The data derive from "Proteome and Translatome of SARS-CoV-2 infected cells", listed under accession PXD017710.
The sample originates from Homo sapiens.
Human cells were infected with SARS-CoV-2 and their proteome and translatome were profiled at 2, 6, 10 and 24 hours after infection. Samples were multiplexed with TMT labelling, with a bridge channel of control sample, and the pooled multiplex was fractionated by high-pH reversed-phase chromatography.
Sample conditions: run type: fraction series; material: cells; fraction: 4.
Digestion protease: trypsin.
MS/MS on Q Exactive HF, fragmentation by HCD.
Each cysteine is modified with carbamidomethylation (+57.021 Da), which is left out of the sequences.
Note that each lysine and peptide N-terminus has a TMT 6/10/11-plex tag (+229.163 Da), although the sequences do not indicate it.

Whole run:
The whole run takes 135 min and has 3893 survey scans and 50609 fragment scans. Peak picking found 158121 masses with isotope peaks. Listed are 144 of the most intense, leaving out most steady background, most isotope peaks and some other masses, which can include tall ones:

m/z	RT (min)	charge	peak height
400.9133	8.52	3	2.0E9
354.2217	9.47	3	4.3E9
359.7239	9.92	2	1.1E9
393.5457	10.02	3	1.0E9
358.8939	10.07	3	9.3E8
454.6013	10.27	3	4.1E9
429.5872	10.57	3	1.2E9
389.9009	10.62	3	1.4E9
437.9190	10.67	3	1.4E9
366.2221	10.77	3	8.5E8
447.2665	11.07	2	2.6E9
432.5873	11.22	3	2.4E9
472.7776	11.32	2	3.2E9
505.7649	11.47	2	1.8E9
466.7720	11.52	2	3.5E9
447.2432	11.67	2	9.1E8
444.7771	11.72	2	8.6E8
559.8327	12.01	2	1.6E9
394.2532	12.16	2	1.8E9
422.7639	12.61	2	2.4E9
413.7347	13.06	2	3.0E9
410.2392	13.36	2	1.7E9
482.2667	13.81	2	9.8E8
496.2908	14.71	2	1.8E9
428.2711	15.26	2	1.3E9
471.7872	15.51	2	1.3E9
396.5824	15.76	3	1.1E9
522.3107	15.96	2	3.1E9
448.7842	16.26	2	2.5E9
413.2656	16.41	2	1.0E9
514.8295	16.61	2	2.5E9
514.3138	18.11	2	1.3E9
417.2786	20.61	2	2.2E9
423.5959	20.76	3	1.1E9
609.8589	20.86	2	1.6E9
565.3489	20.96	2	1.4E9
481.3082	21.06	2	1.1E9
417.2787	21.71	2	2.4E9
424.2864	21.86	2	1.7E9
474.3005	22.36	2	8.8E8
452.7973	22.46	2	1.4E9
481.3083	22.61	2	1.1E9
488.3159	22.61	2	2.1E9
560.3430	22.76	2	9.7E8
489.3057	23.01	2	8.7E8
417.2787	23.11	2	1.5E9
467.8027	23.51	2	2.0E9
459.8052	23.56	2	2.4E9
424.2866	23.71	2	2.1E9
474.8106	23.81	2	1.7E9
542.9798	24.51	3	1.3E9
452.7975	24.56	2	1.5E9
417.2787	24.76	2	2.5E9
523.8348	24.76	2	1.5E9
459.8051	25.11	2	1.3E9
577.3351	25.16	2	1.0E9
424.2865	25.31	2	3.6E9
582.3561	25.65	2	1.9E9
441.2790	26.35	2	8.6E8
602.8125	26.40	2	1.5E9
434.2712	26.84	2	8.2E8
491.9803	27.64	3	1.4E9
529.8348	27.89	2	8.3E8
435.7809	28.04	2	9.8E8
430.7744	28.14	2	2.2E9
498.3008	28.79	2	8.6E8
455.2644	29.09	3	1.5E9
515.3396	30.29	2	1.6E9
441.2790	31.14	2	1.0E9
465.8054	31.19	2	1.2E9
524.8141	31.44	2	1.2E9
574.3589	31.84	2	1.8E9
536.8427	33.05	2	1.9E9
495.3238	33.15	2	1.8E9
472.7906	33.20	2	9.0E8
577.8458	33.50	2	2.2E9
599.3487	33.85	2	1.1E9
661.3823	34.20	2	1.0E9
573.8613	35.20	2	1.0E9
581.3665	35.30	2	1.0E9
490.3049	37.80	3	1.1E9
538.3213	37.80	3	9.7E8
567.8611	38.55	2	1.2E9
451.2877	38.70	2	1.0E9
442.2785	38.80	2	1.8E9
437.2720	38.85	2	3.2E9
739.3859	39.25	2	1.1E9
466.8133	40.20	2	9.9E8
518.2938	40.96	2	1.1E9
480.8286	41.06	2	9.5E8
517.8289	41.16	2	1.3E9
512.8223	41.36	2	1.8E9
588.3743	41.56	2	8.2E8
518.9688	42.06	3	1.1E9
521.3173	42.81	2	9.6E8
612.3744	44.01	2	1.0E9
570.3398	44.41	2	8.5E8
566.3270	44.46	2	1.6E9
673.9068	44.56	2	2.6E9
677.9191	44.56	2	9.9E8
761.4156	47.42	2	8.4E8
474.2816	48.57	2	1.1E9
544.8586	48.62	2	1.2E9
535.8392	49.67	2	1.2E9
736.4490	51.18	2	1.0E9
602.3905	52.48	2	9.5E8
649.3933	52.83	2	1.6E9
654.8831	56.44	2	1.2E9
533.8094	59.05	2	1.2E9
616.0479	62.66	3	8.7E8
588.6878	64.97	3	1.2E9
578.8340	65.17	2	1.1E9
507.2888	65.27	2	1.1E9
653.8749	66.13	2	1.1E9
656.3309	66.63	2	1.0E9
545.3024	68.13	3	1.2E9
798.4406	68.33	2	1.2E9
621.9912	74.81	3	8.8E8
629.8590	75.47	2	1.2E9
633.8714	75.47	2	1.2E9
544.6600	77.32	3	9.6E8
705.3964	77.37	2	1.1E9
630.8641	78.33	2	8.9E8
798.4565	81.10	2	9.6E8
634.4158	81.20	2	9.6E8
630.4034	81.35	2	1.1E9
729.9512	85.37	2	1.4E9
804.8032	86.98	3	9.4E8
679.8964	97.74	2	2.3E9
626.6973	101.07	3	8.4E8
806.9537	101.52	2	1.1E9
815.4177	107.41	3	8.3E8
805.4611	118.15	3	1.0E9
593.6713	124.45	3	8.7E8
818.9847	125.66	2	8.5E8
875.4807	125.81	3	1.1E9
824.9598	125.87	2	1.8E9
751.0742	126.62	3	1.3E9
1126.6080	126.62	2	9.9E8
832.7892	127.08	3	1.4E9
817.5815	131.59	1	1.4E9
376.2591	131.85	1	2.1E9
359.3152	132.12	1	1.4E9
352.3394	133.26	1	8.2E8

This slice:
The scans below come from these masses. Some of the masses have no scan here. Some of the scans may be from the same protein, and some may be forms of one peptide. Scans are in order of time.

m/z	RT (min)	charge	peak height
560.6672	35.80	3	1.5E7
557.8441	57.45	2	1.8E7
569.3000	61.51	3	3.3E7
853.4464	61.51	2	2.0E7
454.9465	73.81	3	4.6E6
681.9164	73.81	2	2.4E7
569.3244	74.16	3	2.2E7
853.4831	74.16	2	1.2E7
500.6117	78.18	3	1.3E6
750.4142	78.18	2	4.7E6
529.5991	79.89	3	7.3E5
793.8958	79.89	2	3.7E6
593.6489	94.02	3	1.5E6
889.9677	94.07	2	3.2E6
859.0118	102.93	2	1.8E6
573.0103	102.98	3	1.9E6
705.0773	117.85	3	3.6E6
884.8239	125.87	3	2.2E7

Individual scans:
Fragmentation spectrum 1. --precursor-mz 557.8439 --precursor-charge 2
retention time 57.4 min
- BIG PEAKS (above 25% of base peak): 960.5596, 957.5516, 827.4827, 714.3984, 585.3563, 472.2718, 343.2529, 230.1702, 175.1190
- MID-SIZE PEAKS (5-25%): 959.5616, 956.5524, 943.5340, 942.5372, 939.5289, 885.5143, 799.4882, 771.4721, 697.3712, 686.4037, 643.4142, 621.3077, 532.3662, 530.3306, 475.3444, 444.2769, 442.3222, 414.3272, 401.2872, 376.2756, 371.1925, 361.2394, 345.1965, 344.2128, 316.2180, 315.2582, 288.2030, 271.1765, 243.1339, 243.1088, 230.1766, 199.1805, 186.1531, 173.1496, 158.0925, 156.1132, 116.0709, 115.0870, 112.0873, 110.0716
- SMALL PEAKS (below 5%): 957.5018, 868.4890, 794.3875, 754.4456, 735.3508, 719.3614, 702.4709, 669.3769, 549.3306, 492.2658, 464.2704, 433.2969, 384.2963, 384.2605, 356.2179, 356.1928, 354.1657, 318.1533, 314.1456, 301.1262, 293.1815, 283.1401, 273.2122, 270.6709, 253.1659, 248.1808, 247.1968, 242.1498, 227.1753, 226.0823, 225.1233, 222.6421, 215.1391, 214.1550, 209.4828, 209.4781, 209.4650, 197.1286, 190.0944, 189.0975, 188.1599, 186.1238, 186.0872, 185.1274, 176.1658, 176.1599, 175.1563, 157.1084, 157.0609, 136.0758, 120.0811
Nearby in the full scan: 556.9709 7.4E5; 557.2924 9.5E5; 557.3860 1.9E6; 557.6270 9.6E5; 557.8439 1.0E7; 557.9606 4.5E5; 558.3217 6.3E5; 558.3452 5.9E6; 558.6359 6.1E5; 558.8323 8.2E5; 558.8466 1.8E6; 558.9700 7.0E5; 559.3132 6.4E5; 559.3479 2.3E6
Peptide call: NQLELLR
Posterior probability: 99%
Close rivals: none in contention
From: Ribosome biogenesis regulatory protein homolog (RRS1, Q15050) (or a close relative)
Matched peaks: 112.0873 imm. R-NH3; 157.1084 y1-H2O+; 158.0925 y1-NH3+; 175.1190 y1+; 199.1805 internal-LL-CO; 214.1550 internal-QL-CO; 215.1391 internal-LE-CO; 225.1233 internal-LE-H2O; 227.1753 internal-LL; 230.1702 tag ion; 242.1498 internal-QL; 243.1339 internal-LE; 271.1765 y2-NH3+; 288.2030 y2+; 316.2180 a1+; 344.2128 b1+; 356.2179 internal-LEL; 371.1925 internal-QLE; 384.2605 y3-NH3+; 401.2872 y3+; 444.2769 a2+; 472.2718 b2+; 530.3306 y4+; 549.3306 prec-NH3++; 585.3563 b3+; 643.4142 y5+; 686.4037 a4+; 697.3712 b4-NH3+; 714.3984 b4+; 754.4456 y6-NH3+; 771.4721 y6+; 799.4882 a5+; 827.4827 b5+

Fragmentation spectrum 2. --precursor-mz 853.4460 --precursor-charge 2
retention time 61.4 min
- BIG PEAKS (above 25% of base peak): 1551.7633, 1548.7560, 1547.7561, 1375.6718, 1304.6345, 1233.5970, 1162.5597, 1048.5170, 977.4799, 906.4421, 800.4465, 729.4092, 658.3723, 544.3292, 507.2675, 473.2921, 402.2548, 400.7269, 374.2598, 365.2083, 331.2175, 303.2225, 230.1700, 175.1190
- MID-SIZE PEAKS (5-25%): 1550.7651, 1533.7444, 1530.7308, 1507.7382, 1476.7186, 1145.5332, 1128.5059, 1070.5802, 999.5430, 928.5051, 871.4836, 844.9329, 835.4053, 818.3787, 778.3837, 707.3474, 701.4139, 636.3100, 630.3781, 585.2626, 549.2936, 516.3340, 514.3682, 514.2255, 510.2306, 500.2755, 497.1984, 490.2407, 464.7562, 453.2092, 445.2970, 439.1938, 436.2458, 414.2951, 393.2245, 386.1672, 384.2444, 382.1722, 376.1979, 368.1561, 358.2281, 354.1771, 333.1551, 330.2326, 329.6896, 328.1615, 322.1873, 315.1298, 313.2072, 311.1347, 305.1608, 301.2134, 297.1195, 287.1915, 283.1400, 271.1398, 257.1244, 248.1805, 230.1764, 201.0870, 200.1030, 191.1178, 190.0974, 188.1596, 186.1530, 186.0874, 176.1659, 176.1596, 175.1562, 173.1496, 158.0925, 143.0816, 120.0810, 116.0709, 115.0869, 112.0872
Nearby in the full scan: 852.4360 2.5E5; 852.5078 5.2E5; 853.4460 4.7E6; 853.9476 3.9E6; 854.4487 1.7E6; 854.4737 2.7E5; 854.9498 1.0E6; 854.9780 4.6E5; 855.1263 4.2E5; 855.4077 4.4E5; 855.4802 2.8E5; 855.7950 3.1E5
Peptide call: TAAANAAAGAAENAFR
Posterior probability: 99%
Close rivals: none in contention
From: Secretory carrier-associated membrane protein 3 (SCAMP3, O14828)
Matched peaks: 112.0872 imm. R-NH3; 115.0869 internal-AA-CO; 120.0810 imm. F; 143.0816 internal-AA; 158.0925 y1-NH3+; 175.1190 y1+; 186.0874 internal-AN; 200.1030 internal-AAG; 201.0870 internal-AE; 230.1700 tag ion; 257.1244 internal-AAN; 271.1398 internal-AAAG; 297.1195 internal-AEN-H2O; 303.2225 a1+; 305.1608 y2-NH3+; 315.1298 internal-AEN; 322.1873 y2+; 328.1615 internal-AAAN; 331.2175 b1+; 333.1551 internal-NAF; 374.2598 a2+; 376.1979 y3-NH3+; 384.2444 b2-H2O+; 386.1672 internal-AAEN; 393.2245 y3+; 402.2548 b2+; 445.2970 a3+; 473.2921 b3+; 490.2407 y4-NH3+; 507.2675 y4+; 516.3340 a4+; 544.3292 b4+; 630.3781 a5+; 636.3100 y5+; 658.3723 b5+; 701.4139 a6+; 707.3474 y6+; 729.4092 b6+; 778.3837 y7+; 800.4465 b7+; 818.3787 y8-NH3+; 835.4053 y8+; 844.9329 prec-NH3++; 871.4836 b8+; 906.4421 y9+; 928.5051 b9+; 977.4799 y10+; 999.5430 b10+; 1048.5170 y11+; 1070.5802 b11+; 1145.5332 y12-NH3+; 1162.5597 y12+; 1233.5970 y13+; 1304.6345 y14+; 1375.6718 y15+

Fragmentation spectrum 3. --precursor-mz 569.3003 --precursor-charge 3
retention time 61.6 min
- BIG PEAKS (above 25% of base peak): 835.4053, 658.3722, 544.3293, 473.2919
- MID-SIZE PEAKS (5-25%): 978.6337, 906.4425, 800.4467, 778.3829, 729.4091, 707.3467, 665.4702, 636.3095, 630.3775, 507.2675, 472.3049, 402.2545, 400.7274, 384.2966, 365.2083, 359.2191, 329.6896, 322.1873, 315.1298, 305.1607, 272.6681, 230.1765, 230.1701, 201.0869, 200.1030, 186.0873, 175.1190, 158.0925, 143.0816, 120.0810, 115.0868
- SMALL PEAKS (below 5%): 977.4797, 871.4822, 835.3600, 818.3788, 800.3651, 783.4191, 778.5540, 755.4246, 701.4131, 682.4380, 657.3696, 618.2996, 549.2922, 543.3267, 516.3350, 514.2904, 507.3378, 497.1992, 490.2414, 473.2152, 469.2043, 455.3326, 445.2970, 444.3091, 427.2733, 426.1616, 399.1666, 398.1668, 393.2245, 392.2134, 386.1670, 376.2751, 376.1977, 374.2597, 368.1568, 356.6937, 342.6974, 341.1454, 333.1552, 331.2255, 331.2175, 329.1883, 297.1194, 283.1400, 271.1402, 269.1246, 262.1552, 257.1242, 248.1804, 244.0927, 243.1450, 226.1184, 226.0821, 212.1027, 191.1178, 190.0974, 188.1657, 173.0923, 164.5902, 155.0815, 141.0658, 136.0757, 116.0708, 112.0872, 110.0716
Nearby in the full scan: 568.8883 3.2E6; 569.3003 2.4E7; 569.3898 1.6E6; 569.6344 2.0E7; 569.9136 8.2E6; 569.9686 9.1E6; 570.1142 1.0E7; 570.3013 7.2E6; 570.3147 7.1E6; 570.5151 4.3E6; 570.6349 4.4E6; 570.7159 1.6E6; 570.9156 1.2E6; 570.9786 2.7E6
The same neutral mass as scan 2, at another charge and at about the same time. The peaks in common include that scan's y3+, y4+, y5+, y6+, y7+, y8+, y9+ and y10+.
Peptide call: TAAANAAAGAAENAFR
Posterior probability: 99%
Close rivals: none in contention
From: Secretory carrier-associated membrane protein 3 (SCAMP3, O14828)
Matched peaks: 112.0872 imm. R-NH3; 115.0868 internal-AA-CO; 120.0810 imm. F; 143.0816 internal-AA; 158.0925 y1-NH3+; 173.0923 internal-AE-CO; 175.1190 y1+; 186.0873 internal-AN; 200.1030 internal-AAG; 201.0869 internal-AE; 226.0821 internal-EN-H2O; 230.1701 tag ion; 244.0927 internal-EN; 257.1242 internal-AAN; 271.1402 internal-AAAG; 297.1194 internal-AEN-H2O; 305.1607 y2-NH3+; 315.1298 internal-AEN; 322.1873 y2+; 331.2175 b1+; 333.1552 internal-NAF; 374.2597 a2+; 376.1977 y3-NH3+; 386.1670 internal-AAEN; 393.2245 y3+; 402.2545 b2+; 445.2970 a3+; 473.2919 b3+; 490.2414 y4-NH3+; 507.2675 y4+; 516.3350 a4+; 544.3293 b4+; 618.2996 y5-H2O+; 630.3775 a5+; 636.3095 y5+; 658.3722 b5+; 701.4131 a6+; 707.3467 y6+; 729.4091 b6+; 778.3829 y7+; 783.4191 b7-NH3+; 800.4467 b7+; 818.3788 y8-NH3+; 835.4053 y8+; 871.4822 b8+; 906.4425 y9+; 977.4797 y10+

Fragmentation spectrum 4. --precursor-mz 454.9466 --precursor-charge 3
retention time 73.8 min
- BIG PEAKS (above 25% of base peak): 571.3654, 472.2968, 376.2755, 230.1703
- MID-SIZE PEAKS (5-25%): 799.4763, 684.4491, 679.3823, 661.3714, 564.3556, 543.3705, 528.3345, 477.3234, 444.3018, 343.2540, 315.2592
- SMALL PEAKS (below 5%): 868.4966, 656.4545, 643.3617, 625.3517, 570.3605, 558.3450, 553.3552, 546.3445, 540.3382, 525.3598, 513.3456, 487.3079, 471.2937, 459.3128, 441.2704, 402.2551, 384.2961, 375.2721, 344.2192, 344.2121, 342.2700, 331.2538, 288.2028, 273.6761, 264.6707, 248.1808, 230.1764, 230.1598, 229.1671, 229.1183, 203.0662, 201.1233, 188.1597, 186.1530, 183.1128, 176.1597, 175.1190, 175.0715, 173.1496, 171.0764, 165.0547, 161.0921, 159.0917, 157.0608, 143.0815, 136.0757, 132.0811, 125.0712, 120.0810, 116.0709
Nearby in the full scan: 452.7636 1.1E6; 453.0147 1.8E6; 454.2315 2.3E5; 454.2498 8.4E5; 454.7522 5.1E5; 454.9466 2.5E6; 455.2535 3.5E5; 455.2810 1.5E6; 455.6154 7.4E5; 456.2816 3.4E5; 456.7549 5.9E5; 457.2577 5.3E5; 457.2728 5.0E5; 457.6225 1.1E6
Peptide call: LEVLDSTK
Posterior probability: 99%
Close rivals: none in contention
From: Cytochrome b-c1 complex subunit Rieske, mitochondrial (UQCRFS1, P47985) (or a close relative)
Matched peaks: 175.0715 internal-DS-CO; 201.1233 internal-EV-CO; 203.0662 internal-DS; 229.1183 internal-EV; 230.1598 y2-H2O++; 230.1703 tag ion; 273.6761 y3-H2O++; 315.2592 a1+; 343.2540 b1+; 376.2755 y1+; 444.3018 a2+; 459.3128 y2-H2O+; 472.2968 b2+; 477.3234 y2+; 543.3705 a3+; 546.3445 y3-H2O+; 553.3552 b3-H2O+; 564.3556 y3+; 571.3654 b3+; 656.4545 a4+; 661.3714 y4-H2O+; 679.3823 y4+; 684.4491 b4+; 799.4763 b5+; 868.4966 b6-H2O+

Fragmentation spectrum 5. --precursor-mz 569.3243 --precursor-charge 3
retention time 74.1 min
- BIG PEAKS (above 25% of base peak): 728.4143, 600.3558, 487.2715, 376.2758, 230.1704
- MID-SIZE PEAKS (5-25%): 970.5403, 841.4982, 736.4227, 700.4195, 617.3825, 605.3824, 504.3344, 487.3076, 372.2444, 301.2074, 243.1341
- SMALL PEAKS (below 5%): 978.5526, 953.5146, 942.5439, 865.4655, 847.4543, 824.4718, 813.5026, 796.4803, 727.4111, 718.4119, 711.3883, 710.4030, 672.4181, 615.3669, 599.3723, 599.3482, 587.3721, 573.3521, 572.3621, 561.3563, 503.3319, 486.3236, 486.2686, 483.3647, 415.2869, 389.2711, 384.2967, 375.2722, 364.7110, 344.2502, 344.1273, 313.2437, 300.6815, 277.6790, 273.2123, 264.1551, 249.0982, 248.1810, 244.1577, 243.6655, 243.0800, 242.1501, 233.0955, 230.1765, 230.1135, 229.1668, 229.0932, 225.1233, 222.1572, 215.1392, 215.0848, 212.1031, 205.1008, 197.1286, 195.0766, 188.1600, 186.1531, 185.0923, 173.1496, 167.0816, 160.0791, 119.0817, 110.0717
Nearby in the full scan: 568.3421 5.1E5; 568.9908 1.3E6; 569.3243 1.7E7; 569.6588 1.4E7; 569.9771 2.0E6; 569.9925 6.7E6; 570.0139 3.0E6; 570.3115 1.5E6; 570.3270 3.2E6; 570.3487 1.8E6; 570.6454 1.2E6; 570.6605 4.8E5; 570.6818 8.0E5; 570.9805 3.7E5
Peptide call: AADLQLEMTQK
Posterior probability: 99%
Close rivals: none in contention
From: Branched-chain-amino-acid aminotransferase, mitochondrial (BCAT2, O15382)
Matched peaks: 205.1008 internal-MT-CO; 212.1031 internal-TQ-H2O; 215.0848 internal-MT-H2O; 215.1392 internal-LE-CO; 225.1233 internal-LE-H2O; 230.1135 internal-TQ; 230.1704 tag ion; 233.0955 internal-MT; 242.1501 internal-LQ; 243.1341 internal-LE; 244.1577 y2-NH3++; 273.2123 a1+; 301.2074 b1+; 344.2502 a2+; 372.2444 b2+; 376.2758 y1+; 486.3236 y2-H2O+; 487.2715 b3+; 487.3076 y2-NH3+; 504.3344 y2+; 572.3621 a4+; 587.3721 y3-H2O+; 600.3558 b4+; 605.3824 y3+; 700.4195 a5+; 710.4030 b5-H2O+; 711.3883 b5-NH3+; 718.4119 y4-H2O+; 728.4143 b5+; 736.4227 y4+; 813.5026 a6+; 824.4718 b6-NH3+; 841.4982 b6+; 847.4543 y5-H2O+; 865.4655 y5+; 942.5439 a7+; 953.5146 b7-NH3+; 970.5403 b7+; 978.5526 y6+

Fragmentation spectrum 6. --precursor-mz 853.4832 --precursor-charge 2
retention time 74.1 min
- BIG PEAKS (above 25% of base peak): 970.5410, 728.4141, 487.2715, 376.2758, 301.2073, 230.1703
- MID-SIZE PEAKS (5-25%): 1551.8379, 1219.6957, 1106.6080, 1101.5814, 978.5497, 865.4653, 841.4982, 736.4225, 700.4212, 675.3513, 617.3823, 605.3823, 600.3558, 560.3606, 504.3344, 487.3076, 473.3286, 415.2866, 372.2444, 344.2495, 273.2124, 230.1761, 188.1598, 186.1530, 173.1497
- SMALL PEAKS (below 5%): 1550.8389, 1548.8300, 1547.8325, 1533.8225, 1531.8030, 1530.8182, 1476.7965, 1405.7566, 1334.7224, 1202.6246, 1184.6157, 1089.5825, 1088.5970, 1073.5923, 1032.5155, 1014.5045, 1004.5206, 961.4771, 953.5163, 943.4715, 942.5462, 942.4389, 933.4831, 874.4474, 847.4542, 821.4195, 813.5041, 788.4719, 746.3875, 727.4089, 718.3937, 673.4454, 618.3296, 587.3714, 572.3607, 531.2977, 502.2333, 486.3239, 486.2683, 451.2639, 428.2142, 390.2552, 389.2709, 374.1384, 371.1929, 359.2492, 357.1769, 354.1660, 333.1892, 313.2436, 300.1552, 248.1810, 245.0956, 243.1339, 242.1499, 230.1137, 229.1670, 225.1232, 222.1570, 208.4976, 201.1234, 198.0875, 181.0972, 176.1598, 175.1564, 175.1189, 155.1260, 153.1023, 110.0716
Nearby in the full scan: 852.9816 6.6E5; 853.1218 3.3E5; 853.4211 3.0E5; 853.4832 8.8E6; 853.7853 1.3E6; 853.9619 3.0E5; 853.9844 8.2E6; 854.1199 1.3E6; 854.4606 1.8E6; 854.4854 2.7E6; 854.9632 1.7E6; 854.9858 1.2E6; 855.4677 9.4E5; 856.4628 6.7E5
Same neutral mass as scan 5, in a different charge state and at about the same time. Shared peaks include scan 5's b6+, b7+, y1+, y2+, y3+, y4+, y5+ and y6+.
Peptide call: AADLQLEMTQK
Posterior probability: 99%
Close rivals: none in contention
From: Branched-chain-amino-acid aminotransferase, mitochondrial (BCAT2, O15382)
Matched peaks: 225.1232 internal-LE-H2O; 230.1137 internal-TQ; 230.1703 tag ion; 242.1499 internal-LQ; 243.1339 internal-LE; 273.2124 a1+; 300.1552 internal-ADL; 301.2073 b1+; 344.2495 a2+; 357.1769 internal-DLQ; 359.2492 y1-NH3+; 371.1929 internal-QLE; 372.2444 b2+; 376.2758 y1+; 428.2142 internal-ADLQ; 486.3239 y2-H2O+; 487.2715 b3+; 487.3076 y2-NH3+; 502.2333 internal-QLEM; 504.3344 y2+; 572.3607 a4+; 587.3714 y3-H2O+; 600.3558 b4+; 605.3823 y3+; 700.4212 a5+; 728.4141 b5+; 736.4225 y4+; 813.5041 a6+; 841.4982 b6+; 847.4542 y5-H2O+; 865.4653 y5+; 942.5462 a7+; 953.5163 b7-NH3+; 970.5410 b7+; 978.5497 y6+; 1073.5923 a8+; 1088.5970 y7-H2O+; 1089.5825 y7-NH3+; 1101.5814 b8+; 1106.6080 y7+; 1184.6157 b9-H2O+; 1202.6246 b9+; 1219.6957 y8+; 1334.7224 y9+; 1405.7566 y10+

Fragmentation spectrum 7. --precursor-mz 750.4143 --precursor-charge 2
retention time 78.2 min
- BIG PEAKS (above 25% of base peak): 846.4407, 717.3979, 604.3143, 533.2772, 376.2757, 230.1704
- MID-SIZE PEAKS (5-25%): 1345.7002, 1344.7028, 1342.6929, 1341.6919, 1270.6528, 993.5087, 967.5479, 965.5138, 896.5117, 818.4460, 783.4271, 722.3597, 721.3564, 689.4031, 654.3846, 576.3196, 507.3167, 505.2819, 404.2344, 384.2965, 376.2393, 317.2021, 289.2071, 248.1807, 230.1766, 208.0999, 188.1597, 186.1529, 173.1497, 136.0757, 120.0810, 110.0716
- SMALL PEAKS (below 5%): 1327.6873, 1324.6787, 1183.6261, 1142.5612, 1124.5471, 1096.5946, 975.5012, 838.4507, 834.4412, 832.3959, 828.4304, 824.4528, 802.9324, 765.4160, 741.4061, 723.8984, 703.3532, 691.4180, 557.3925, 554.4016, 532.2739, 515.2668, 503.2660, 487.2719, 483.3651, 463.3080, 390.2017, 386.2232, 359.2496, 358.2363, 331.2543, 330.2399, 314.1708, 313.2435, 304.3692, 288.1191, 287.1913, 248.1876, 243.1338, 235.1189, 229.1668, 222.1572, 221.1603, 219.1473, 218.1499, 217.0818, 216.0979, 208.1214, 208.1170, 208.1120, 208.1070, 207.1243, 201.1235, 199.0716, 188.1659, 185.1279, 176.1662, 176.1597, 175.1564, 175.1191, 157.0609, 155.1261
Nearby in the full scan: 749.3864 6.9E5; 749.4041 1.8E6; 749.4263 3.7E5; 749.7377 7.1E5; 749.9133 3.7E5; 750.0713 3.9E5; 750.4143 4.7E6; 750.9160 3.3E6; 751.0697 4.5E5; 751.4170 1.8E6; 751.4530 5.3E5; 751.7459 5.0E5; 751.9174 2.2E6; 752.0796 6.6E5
Peptide call: SSEALEFMK
Posterior probability: 99%
Close rivals: none in contention
From: BSD domain-containing protein 1 (BSDC1, Q9NW68)
Matched peaks: 120.0810 imm. F; 185.1279 internal-AL; 199.0716 internal-SE-H2O; 217.0818 internal-SE; 230.1704 tag ion; 243.1338 internal-LE; 288.1191 internal-SEA; 289.2071 a1+; 314.1708 internal-EAL; 317.2021 b1+; 359.2496 y1-NH3+; 376.2393 a2+; 376.2757 y1+; 386.2232 b2-H2O+; 390.2017 internal-LEF; 404.2344 b2+; 505.2819 a3+; 507.3167 y2+; 515.2668 b3-H2O+; 533.2772 b3+; 576.3196 a4+; 604.3143 b4+; 654.3846 y3+; 689.4031 a5+; 717.3979 b5+; 741.4061 prec-H2O++; 765.4160 y4-H2O+; 783.4271 y4+; 818.4460 a6+; 828.4304 b6-H2O+; 846.4407 b6+; 896.5117 y5+; 965.5138 a7+; 967.5479 y6+; 975.5012 b7-H2O+; 993.5087 b7+; 1096.5946 y7+; 1124.5471 b8+; 1183.6261 y8+

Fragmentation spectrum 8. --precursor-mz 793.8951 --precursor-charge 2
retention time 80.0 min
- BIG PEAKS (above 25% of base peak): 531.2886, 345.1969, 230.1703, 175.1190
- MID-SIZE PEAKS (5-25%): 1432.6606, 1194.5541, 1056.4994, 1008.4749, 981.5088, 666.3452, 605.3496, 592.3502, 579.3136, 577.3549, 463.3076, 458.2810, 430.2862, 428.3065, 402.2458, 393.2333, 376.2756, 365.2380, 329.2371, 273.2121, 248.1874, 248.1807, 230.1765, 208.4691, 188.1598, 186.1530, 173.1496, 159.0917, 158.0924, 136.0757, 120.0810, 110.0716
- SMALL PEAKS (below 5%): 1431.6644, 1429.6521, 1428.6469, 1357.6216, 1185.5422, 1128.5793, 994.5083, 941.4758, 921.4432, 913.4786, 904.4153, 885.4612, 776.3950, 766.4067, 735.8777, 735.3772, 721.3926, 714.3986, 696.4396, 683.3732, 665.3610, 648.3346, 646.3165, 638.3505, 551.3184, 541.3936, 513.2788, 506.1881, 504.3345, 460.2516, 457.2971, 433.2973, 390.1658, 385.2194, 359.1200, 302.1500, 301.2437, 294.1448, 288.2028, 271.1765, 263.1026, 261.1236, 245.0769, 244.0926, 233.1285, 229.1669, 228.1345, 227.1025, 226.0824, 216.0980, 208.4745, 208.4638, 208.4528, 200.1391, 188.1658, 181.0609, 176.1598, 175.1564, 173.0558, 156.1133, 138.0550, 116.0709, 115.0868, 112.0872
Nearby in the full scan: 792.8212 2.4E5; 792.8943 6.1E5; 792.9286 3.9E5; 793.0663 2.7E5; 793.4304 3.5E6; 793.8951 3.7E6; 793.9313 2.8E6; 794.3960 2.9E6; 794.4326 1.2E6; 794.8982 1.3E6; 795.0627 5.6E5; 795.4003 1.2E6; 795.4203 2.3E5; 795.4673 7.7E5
Peptide call: YWSQFDENIR
Posterior probability: 99%
Close rivals: none in contention
From: E3 ubiquitin-protein ligase BRE1A (RNF20, Q5VTR2)
Matched peaks: 112.0872 imm. R-NH3; 120.0810 imm. F; 136.0757 imm. Y; 158.0924 y1-NH3+; 159.0917 imm. W; 175.1190 y1+; 230.1703 tag ion; 271.1765 y2-NH3+; 288.2028 y2+; 359.1200 internal-DEN; 365.2380 a1+; 385.2194 y3-NH3+; 393.2333 b1+; 402.2458 y3+; 506.1881 internal-FDEN; 513.2788 y4-H2O+; 531.2886 y4+; 551.3184 a2+; 579.3136 b2+; 638.3505 a3+; 646.3165 y5+; 648.3346 b3-H2O+; 666.3452 b3+; 776.3950 b4-H2O+; 904.4153 y7-NH3+; 913.4786 a5+; 921.4432 y7+; 941.4758 b5+; 1008.4749 y8+; 1056.4994 b6+; 1185.5422 b7+; 1194.5541 y9+
Likely co-fragmented peptide: DLFPYEESK, charge 2, m/z 793.43; its peaks: 376.2756 y1+; 458.2810 b2+; 463.3076 y2+; 592.3502 y3+; 605.3496 b3+; 721.3926 y4+; 981.5088 y6+; 994.5083 b6+; 1128.5793 y7+

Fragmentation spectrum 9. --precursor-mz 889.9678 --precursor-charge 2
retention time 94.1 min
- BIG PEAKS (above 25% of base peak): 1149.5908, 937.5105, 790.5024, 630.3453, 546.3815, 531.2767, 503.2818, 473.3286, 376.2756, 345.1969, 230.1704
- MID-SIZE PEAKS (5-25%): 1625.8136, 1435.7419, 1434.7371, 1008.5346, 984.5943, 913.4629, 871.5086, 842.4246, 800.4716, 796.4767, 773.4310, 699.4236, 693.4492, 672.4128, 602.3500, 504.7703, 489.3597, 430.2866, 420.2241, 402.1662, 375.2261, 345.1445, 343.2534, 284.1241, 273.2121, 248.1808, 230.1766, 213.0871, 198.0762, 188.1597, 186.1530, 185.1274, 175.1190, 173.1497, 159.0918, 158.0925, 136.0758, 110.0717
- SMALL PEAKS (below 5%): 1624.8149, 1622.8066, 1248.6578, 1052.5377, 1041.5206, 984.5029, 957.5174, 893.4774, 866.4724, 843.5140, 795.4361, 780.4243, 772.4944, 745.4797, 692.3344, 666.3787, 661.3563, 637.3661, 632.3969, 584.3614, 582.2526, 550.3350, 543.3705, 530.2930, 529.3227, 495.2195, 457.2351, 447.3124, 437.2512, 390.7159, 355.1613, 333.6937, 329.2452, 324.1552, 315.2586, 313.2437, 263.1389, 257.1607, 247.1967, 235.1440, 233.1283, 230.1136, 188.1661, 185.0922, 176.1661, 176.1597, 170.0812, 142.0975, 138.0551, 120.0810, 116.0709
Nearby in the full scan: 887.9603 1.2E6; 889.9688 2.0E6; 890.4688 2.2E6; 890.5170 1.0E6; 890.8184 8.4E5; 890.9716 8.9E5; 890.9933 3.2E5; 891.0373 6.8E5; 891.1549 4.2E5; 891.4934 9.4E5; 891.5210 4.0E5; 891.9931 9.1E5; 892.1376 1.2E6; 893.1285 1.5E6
Peptide call: DWVPDAAGTSLYVR
Posterior probability: 99%
Close rivals: none in contention
From: Branched-chain-amino-acid aminotransferase, mitochondrial (BCAT2, O15382)
Matched peaks: 136.0758 imm. Y; 158.0925 y1-NH3+; 159.0918 imm. W; 175.1190 y1+; 230.1136 internal-AGT; 230.1704 tag ion; 257.1607 y2-NH3+; 284.1241 internal-PDA; 345.1969 b1+; 355.1613 internal-PDAA; 420.2241 y3-NH3+; 437.2512 y3+; 503.2818 a2+; 531.2767 b2+; 550.3350 y4+; 602.3500 a3+; 630.3453 b3+; 637.3661 y5+; 795.4361 y7+; 842.4246 b5+; 866.4724 y8+; 913.4629 b6+; 937.5105 y9+; 984.5029 b7+; 1041.5206 b8+; 1052.5377 y10+; 1149.5908 y11+; 1248.6578 y12+; 1434.7371 y13+; 1435.7419 y13+ M+1

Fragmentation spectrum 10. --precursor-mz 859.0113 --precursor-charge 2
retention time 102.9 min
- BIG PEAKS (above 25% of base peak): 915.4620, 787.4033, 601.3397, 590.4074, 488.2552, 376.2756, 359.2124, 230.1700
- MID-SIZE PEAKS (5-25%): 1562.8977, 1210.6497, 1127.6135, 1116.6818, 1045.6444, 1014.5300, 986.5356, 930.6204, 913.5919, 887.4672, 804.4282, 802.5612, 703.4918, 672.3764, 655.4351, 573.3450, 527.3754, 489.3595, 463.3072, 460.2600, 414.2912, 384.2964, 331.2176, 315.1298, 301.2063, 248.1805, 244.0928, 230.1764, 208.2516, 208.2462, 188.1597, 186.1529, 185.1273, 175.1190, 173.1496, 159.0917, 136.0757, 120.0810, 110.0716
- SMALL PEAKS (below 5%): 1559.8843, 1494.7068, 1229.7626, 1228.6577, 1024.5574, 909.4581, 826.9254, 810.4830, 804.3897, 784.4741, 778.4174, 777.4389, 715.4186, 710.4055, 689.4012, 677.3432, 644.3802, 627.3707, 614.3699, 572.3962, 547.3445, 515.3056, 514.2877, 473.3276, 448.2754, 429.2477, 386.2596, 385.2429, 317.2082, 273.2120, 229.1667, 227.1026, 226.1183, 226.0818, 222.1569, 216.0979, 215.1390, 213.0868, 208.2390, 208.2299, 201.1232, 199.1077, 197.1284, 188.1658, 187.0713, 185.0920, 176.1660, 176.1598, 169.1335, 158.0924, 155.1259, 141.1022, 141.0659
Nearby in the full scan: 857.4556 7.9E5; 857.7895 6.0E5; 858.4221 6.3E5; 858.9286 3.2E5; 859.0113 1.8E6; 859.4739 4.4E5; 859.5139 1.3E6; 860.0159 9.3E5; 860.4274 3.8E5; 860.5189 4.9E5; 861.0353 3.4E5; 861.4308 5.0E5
Peptide call: EELADQVLTLK
Posterior probability: 99%
Close rivals: none in contention
From: E3 ubiquitin-protein ligase BRE1A (RNF20, Q5VTR2)
Matched peaks: 185.1273 internal-LA; 187.0713 internal-AD; 197.1284 internal-LT-H2O; 215.1390 internal-LT; 216.0979 internal-DQ-CO; 230.1700 tag ion; 244.0928 internal-DQ; 315.1298 internal-ADQ; 331.2176 a1+; 359.2124 b1+; 376.2756 y1+; 460.2600 a2+; 488.2552 b2+; 489.3595 y2+; 572.3962 y3-H2O+; 573.3450 a3+; 590.4074 y3+; 601.3397 b3+; 644.3802 a4+; 672.3764 b4+; 703.4918 y4+; 787.4033 b5+; 802.5612 y5+; 887.4672 a6+; 913.5919 y6-NH3+; 915.4620 b6+; 930.6204 y6+; 986.5356 a7+; 1014.5300 b7+; 1045.6444 y7+; 1116.6818 y8+; 1127.6135 b8+; 1210.6497 b9-H2O+; 1228.6577 b9+; 1229.7626 y9+

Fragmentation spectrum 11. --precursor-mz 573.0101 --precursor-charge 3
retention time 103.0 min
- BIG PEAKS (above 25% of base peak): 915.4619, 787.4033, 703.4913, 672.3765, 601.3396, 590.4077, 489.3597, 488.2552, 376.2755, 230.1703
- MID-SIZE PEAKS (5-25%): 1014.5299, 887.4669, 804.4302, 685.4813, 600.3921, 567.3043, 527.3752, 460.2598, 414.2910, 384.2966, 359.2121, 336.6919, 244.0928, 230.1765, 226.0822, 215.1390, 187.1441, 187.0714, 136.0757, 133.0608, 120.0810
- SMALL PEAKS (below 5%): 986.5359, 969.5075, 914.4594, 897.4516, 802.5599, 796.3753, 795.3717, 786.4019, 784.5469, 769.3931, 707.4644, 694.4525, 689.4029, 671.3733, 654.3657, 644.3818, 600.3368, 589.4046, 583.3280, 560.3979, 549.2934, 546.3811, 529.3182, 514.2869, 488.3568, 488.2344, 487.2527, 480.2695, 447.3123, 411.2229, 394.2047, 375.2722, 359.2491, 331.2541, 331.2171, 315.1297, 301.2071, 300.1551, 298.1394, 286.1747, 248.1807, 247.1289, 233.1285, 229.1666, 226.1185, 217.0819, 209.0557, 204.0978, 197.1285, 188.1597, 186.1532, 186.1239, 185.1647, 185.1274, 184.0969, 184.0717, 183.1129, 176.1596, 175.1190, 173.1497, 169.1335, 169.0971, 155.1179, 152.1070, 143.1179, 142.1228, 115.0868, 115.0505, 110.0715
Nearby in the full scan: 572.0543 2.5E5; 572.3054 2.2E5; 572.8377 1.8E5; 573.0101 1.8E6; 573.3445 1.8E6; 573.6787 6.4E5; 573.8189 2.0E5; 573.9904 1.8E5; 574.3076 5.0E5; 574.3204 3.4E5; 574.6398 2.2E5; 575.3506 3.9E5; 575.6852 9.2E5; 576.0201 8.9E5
Same neutral mass as scan 10, in a different charge state and at about the same time. Recurring here: that scan's b5+, b6+, b7+, y1+, y2+, y3+, y4+ and y5+.
Peptide call: EELADQVLTLK
Posterior probability: 99%
Close rivals: none in contention
From: E3 ubiquitin-protein ligase BRE1A (RNF20, Q5VTR2)
Matched peaks: 185.1274 internal-LA; 187.0714 internal-AD; 187.1441 internal-LT-CO; 197.1285 internal-LT-H2O; 215.1390 internal-LT; 230.1703 tag ion; 244.0928 internal-DQ; 300.1551 internal-LAD; 315.1297 internal-ADQ; 331.2171 a1+; 359.2121 b1+; 359.2491 y1-NH3+; 376.2755 y1+; 460.2598 a2+; 488.2552 b2+; 489.3597 y2+; 583.3280 b3-H2O+; 590.4077 y3+; 601.3396 b3+; 644.3818 a4+; 654.3657 b4-H2O+; 672.3765 b4+; 685.4813 y4-H2O+; 703.4913 y4+; 769.3931 b5-H2O+; 784.5469 y5-H2O+; 787.4033 b5+; 802.5599 y5+; 887.4669 a6+; 897.4516 b6-H2O+; 915.4619 b6+; 986.5359 a7+; 1014.5299 b7+

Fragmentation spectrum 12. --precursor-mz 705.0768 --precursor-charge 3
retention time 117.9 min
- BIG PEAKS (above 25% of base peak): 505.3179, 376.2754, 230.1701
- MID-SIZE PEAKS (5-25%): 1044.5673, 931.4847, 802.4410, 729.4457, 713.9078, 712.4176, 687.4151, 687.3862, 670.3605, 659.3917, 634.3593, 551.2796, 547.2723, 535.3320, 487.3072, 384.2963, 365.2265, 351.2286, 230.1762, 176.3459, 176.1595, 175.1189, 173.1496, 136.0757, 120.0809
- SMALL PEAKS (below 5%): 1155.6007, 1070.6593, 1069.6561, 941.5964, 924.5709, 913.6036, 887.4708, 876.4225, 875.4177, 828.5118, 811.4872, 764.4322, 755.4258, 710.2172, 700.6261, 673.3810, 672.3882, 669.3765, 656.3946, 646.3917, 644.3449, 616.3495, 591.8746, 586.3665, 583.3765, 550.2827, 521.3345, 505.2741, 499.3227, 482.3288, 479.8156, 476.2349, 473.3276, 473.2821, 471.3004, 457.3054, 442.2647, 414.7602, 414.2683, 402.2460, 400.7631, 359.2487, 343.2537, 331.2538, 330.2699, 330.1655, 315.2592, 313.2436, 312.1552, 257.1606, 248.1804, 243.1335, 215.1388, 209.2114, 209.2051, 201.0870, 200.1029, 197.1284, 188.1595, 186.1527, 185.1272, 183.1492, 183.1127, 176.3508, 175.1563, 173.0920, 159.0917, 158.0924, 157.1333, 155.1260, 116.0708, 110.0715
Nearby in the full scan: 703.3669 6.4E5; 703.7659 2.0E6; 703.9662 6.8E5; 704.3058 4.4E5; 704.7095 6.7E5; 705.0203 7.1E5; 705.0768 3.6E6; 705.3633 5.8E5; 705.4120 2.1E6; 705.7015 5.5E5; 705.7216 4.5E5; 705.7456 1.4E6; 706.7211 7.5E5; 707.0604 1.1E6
Peptide call: LRTEVIQLEDTLAQVR
Posterior probability: 99%
Close rivals: none in contention
From: E3 ubiquitin-protein ligase BRE1A (RNF20, Q5VTR2) (or a close relative)
Matched peaks: 158.0924 y1-NH3+; 175.1189 y1+; 230.1701 tag ion; 257.1606 y2-NH3+; 312.1552 internal-TEV-H2O; 315.2592 a1+; 330.1655 internal-TEV; 343.2537 b1+; 365.2265 b4++; 402.2460 y3+; 414.7602 b5++; 471.3004 b6++; 473.2821 y4+; 482.3288 b2-NH3+; 535.3320 b7++; 583.3765 b3-NH3+; 586.3665 y5+; 591.8746 b8++; 634.3593 y11-H2O++; 656.3946 b9++; 687.4151 y6+; 712.4176 b4-NH3+; 713.9078 b10++; 729.4457 b4+; 755.4258 b11-H2O++; 764.4322 b11++; 802.4410 y7+; 811.4872 b5-NH3+; 828.5118 b5+; 913.6036 a6+; 924.5709 b6-NH3+; 931.4847 y8+; 941.5964 b6+; 1044.5673 y9+; 1069.6561 b7+; 1070.6593 b7+ M+1; 1155.6007 y10-NH3+

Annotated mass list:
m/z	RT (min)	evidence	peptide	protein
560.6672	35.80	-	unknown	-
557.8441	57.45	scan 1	NQLELLR	RRS1 (or a close relative)
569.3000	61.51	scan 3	TAAANAAAGAAENAFR	SCAMP3
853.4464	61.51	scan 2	TAAANAAAGAAENAFR	SCAMP3
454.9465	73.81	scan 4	LEVLDSTK	UQCRFS1 (or a close relative)
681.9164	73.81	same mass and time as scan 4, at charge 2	LEVLDSTK	UQCRFS1 (or a close relative)
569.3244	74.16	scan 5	AADLQLEMTQK	BCAT2
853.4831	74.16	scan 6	AADLQLEMTQK	BCAT2
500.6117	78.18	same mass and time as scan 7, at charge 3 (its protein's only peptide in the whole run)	SSEALEFMK	BSDC1 (rests on one peptide)
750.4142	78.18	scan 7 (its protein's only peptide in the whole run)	SSEALEFMK	BSDC1 (rests on one peptide)
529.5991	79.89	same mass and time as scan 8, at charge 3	YWSQFDENIR	RNF20
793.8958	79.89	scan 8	YWSQFDENIR	RNF20
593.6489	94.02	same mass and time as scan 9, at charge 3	DWVPDAAGTSLYVR	BCAT2
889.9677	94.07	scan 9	DWVPDAAGTSLYVR	BCAT2
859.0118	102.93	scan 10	EELADQVLTLK	RNF20
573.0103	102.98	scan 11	EELADQVLTLK	RNF20
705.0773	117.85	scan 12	LRTEVIQLEDTLAQVR	RNF20 (or a close relative)
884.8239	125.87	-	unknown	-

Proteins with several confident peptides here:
- Scans 5, 6 and 9: 2 peptides of Branched-chain-amino-acid aminotransferase, mitochondrial (BCAT2, O15382). These scans cover residues 34-44 and 157-170 of its 392 residues.
- Scans 8, 10, 11 and 12: 3 peptides of E3 ubiquitin-protein ligase BRE1A (RNF20, Q5VTR2). These scans cover residues 96-105, 434-449 and 782-792 of its 975 residues. 1 of the peptides could also come from a close relative.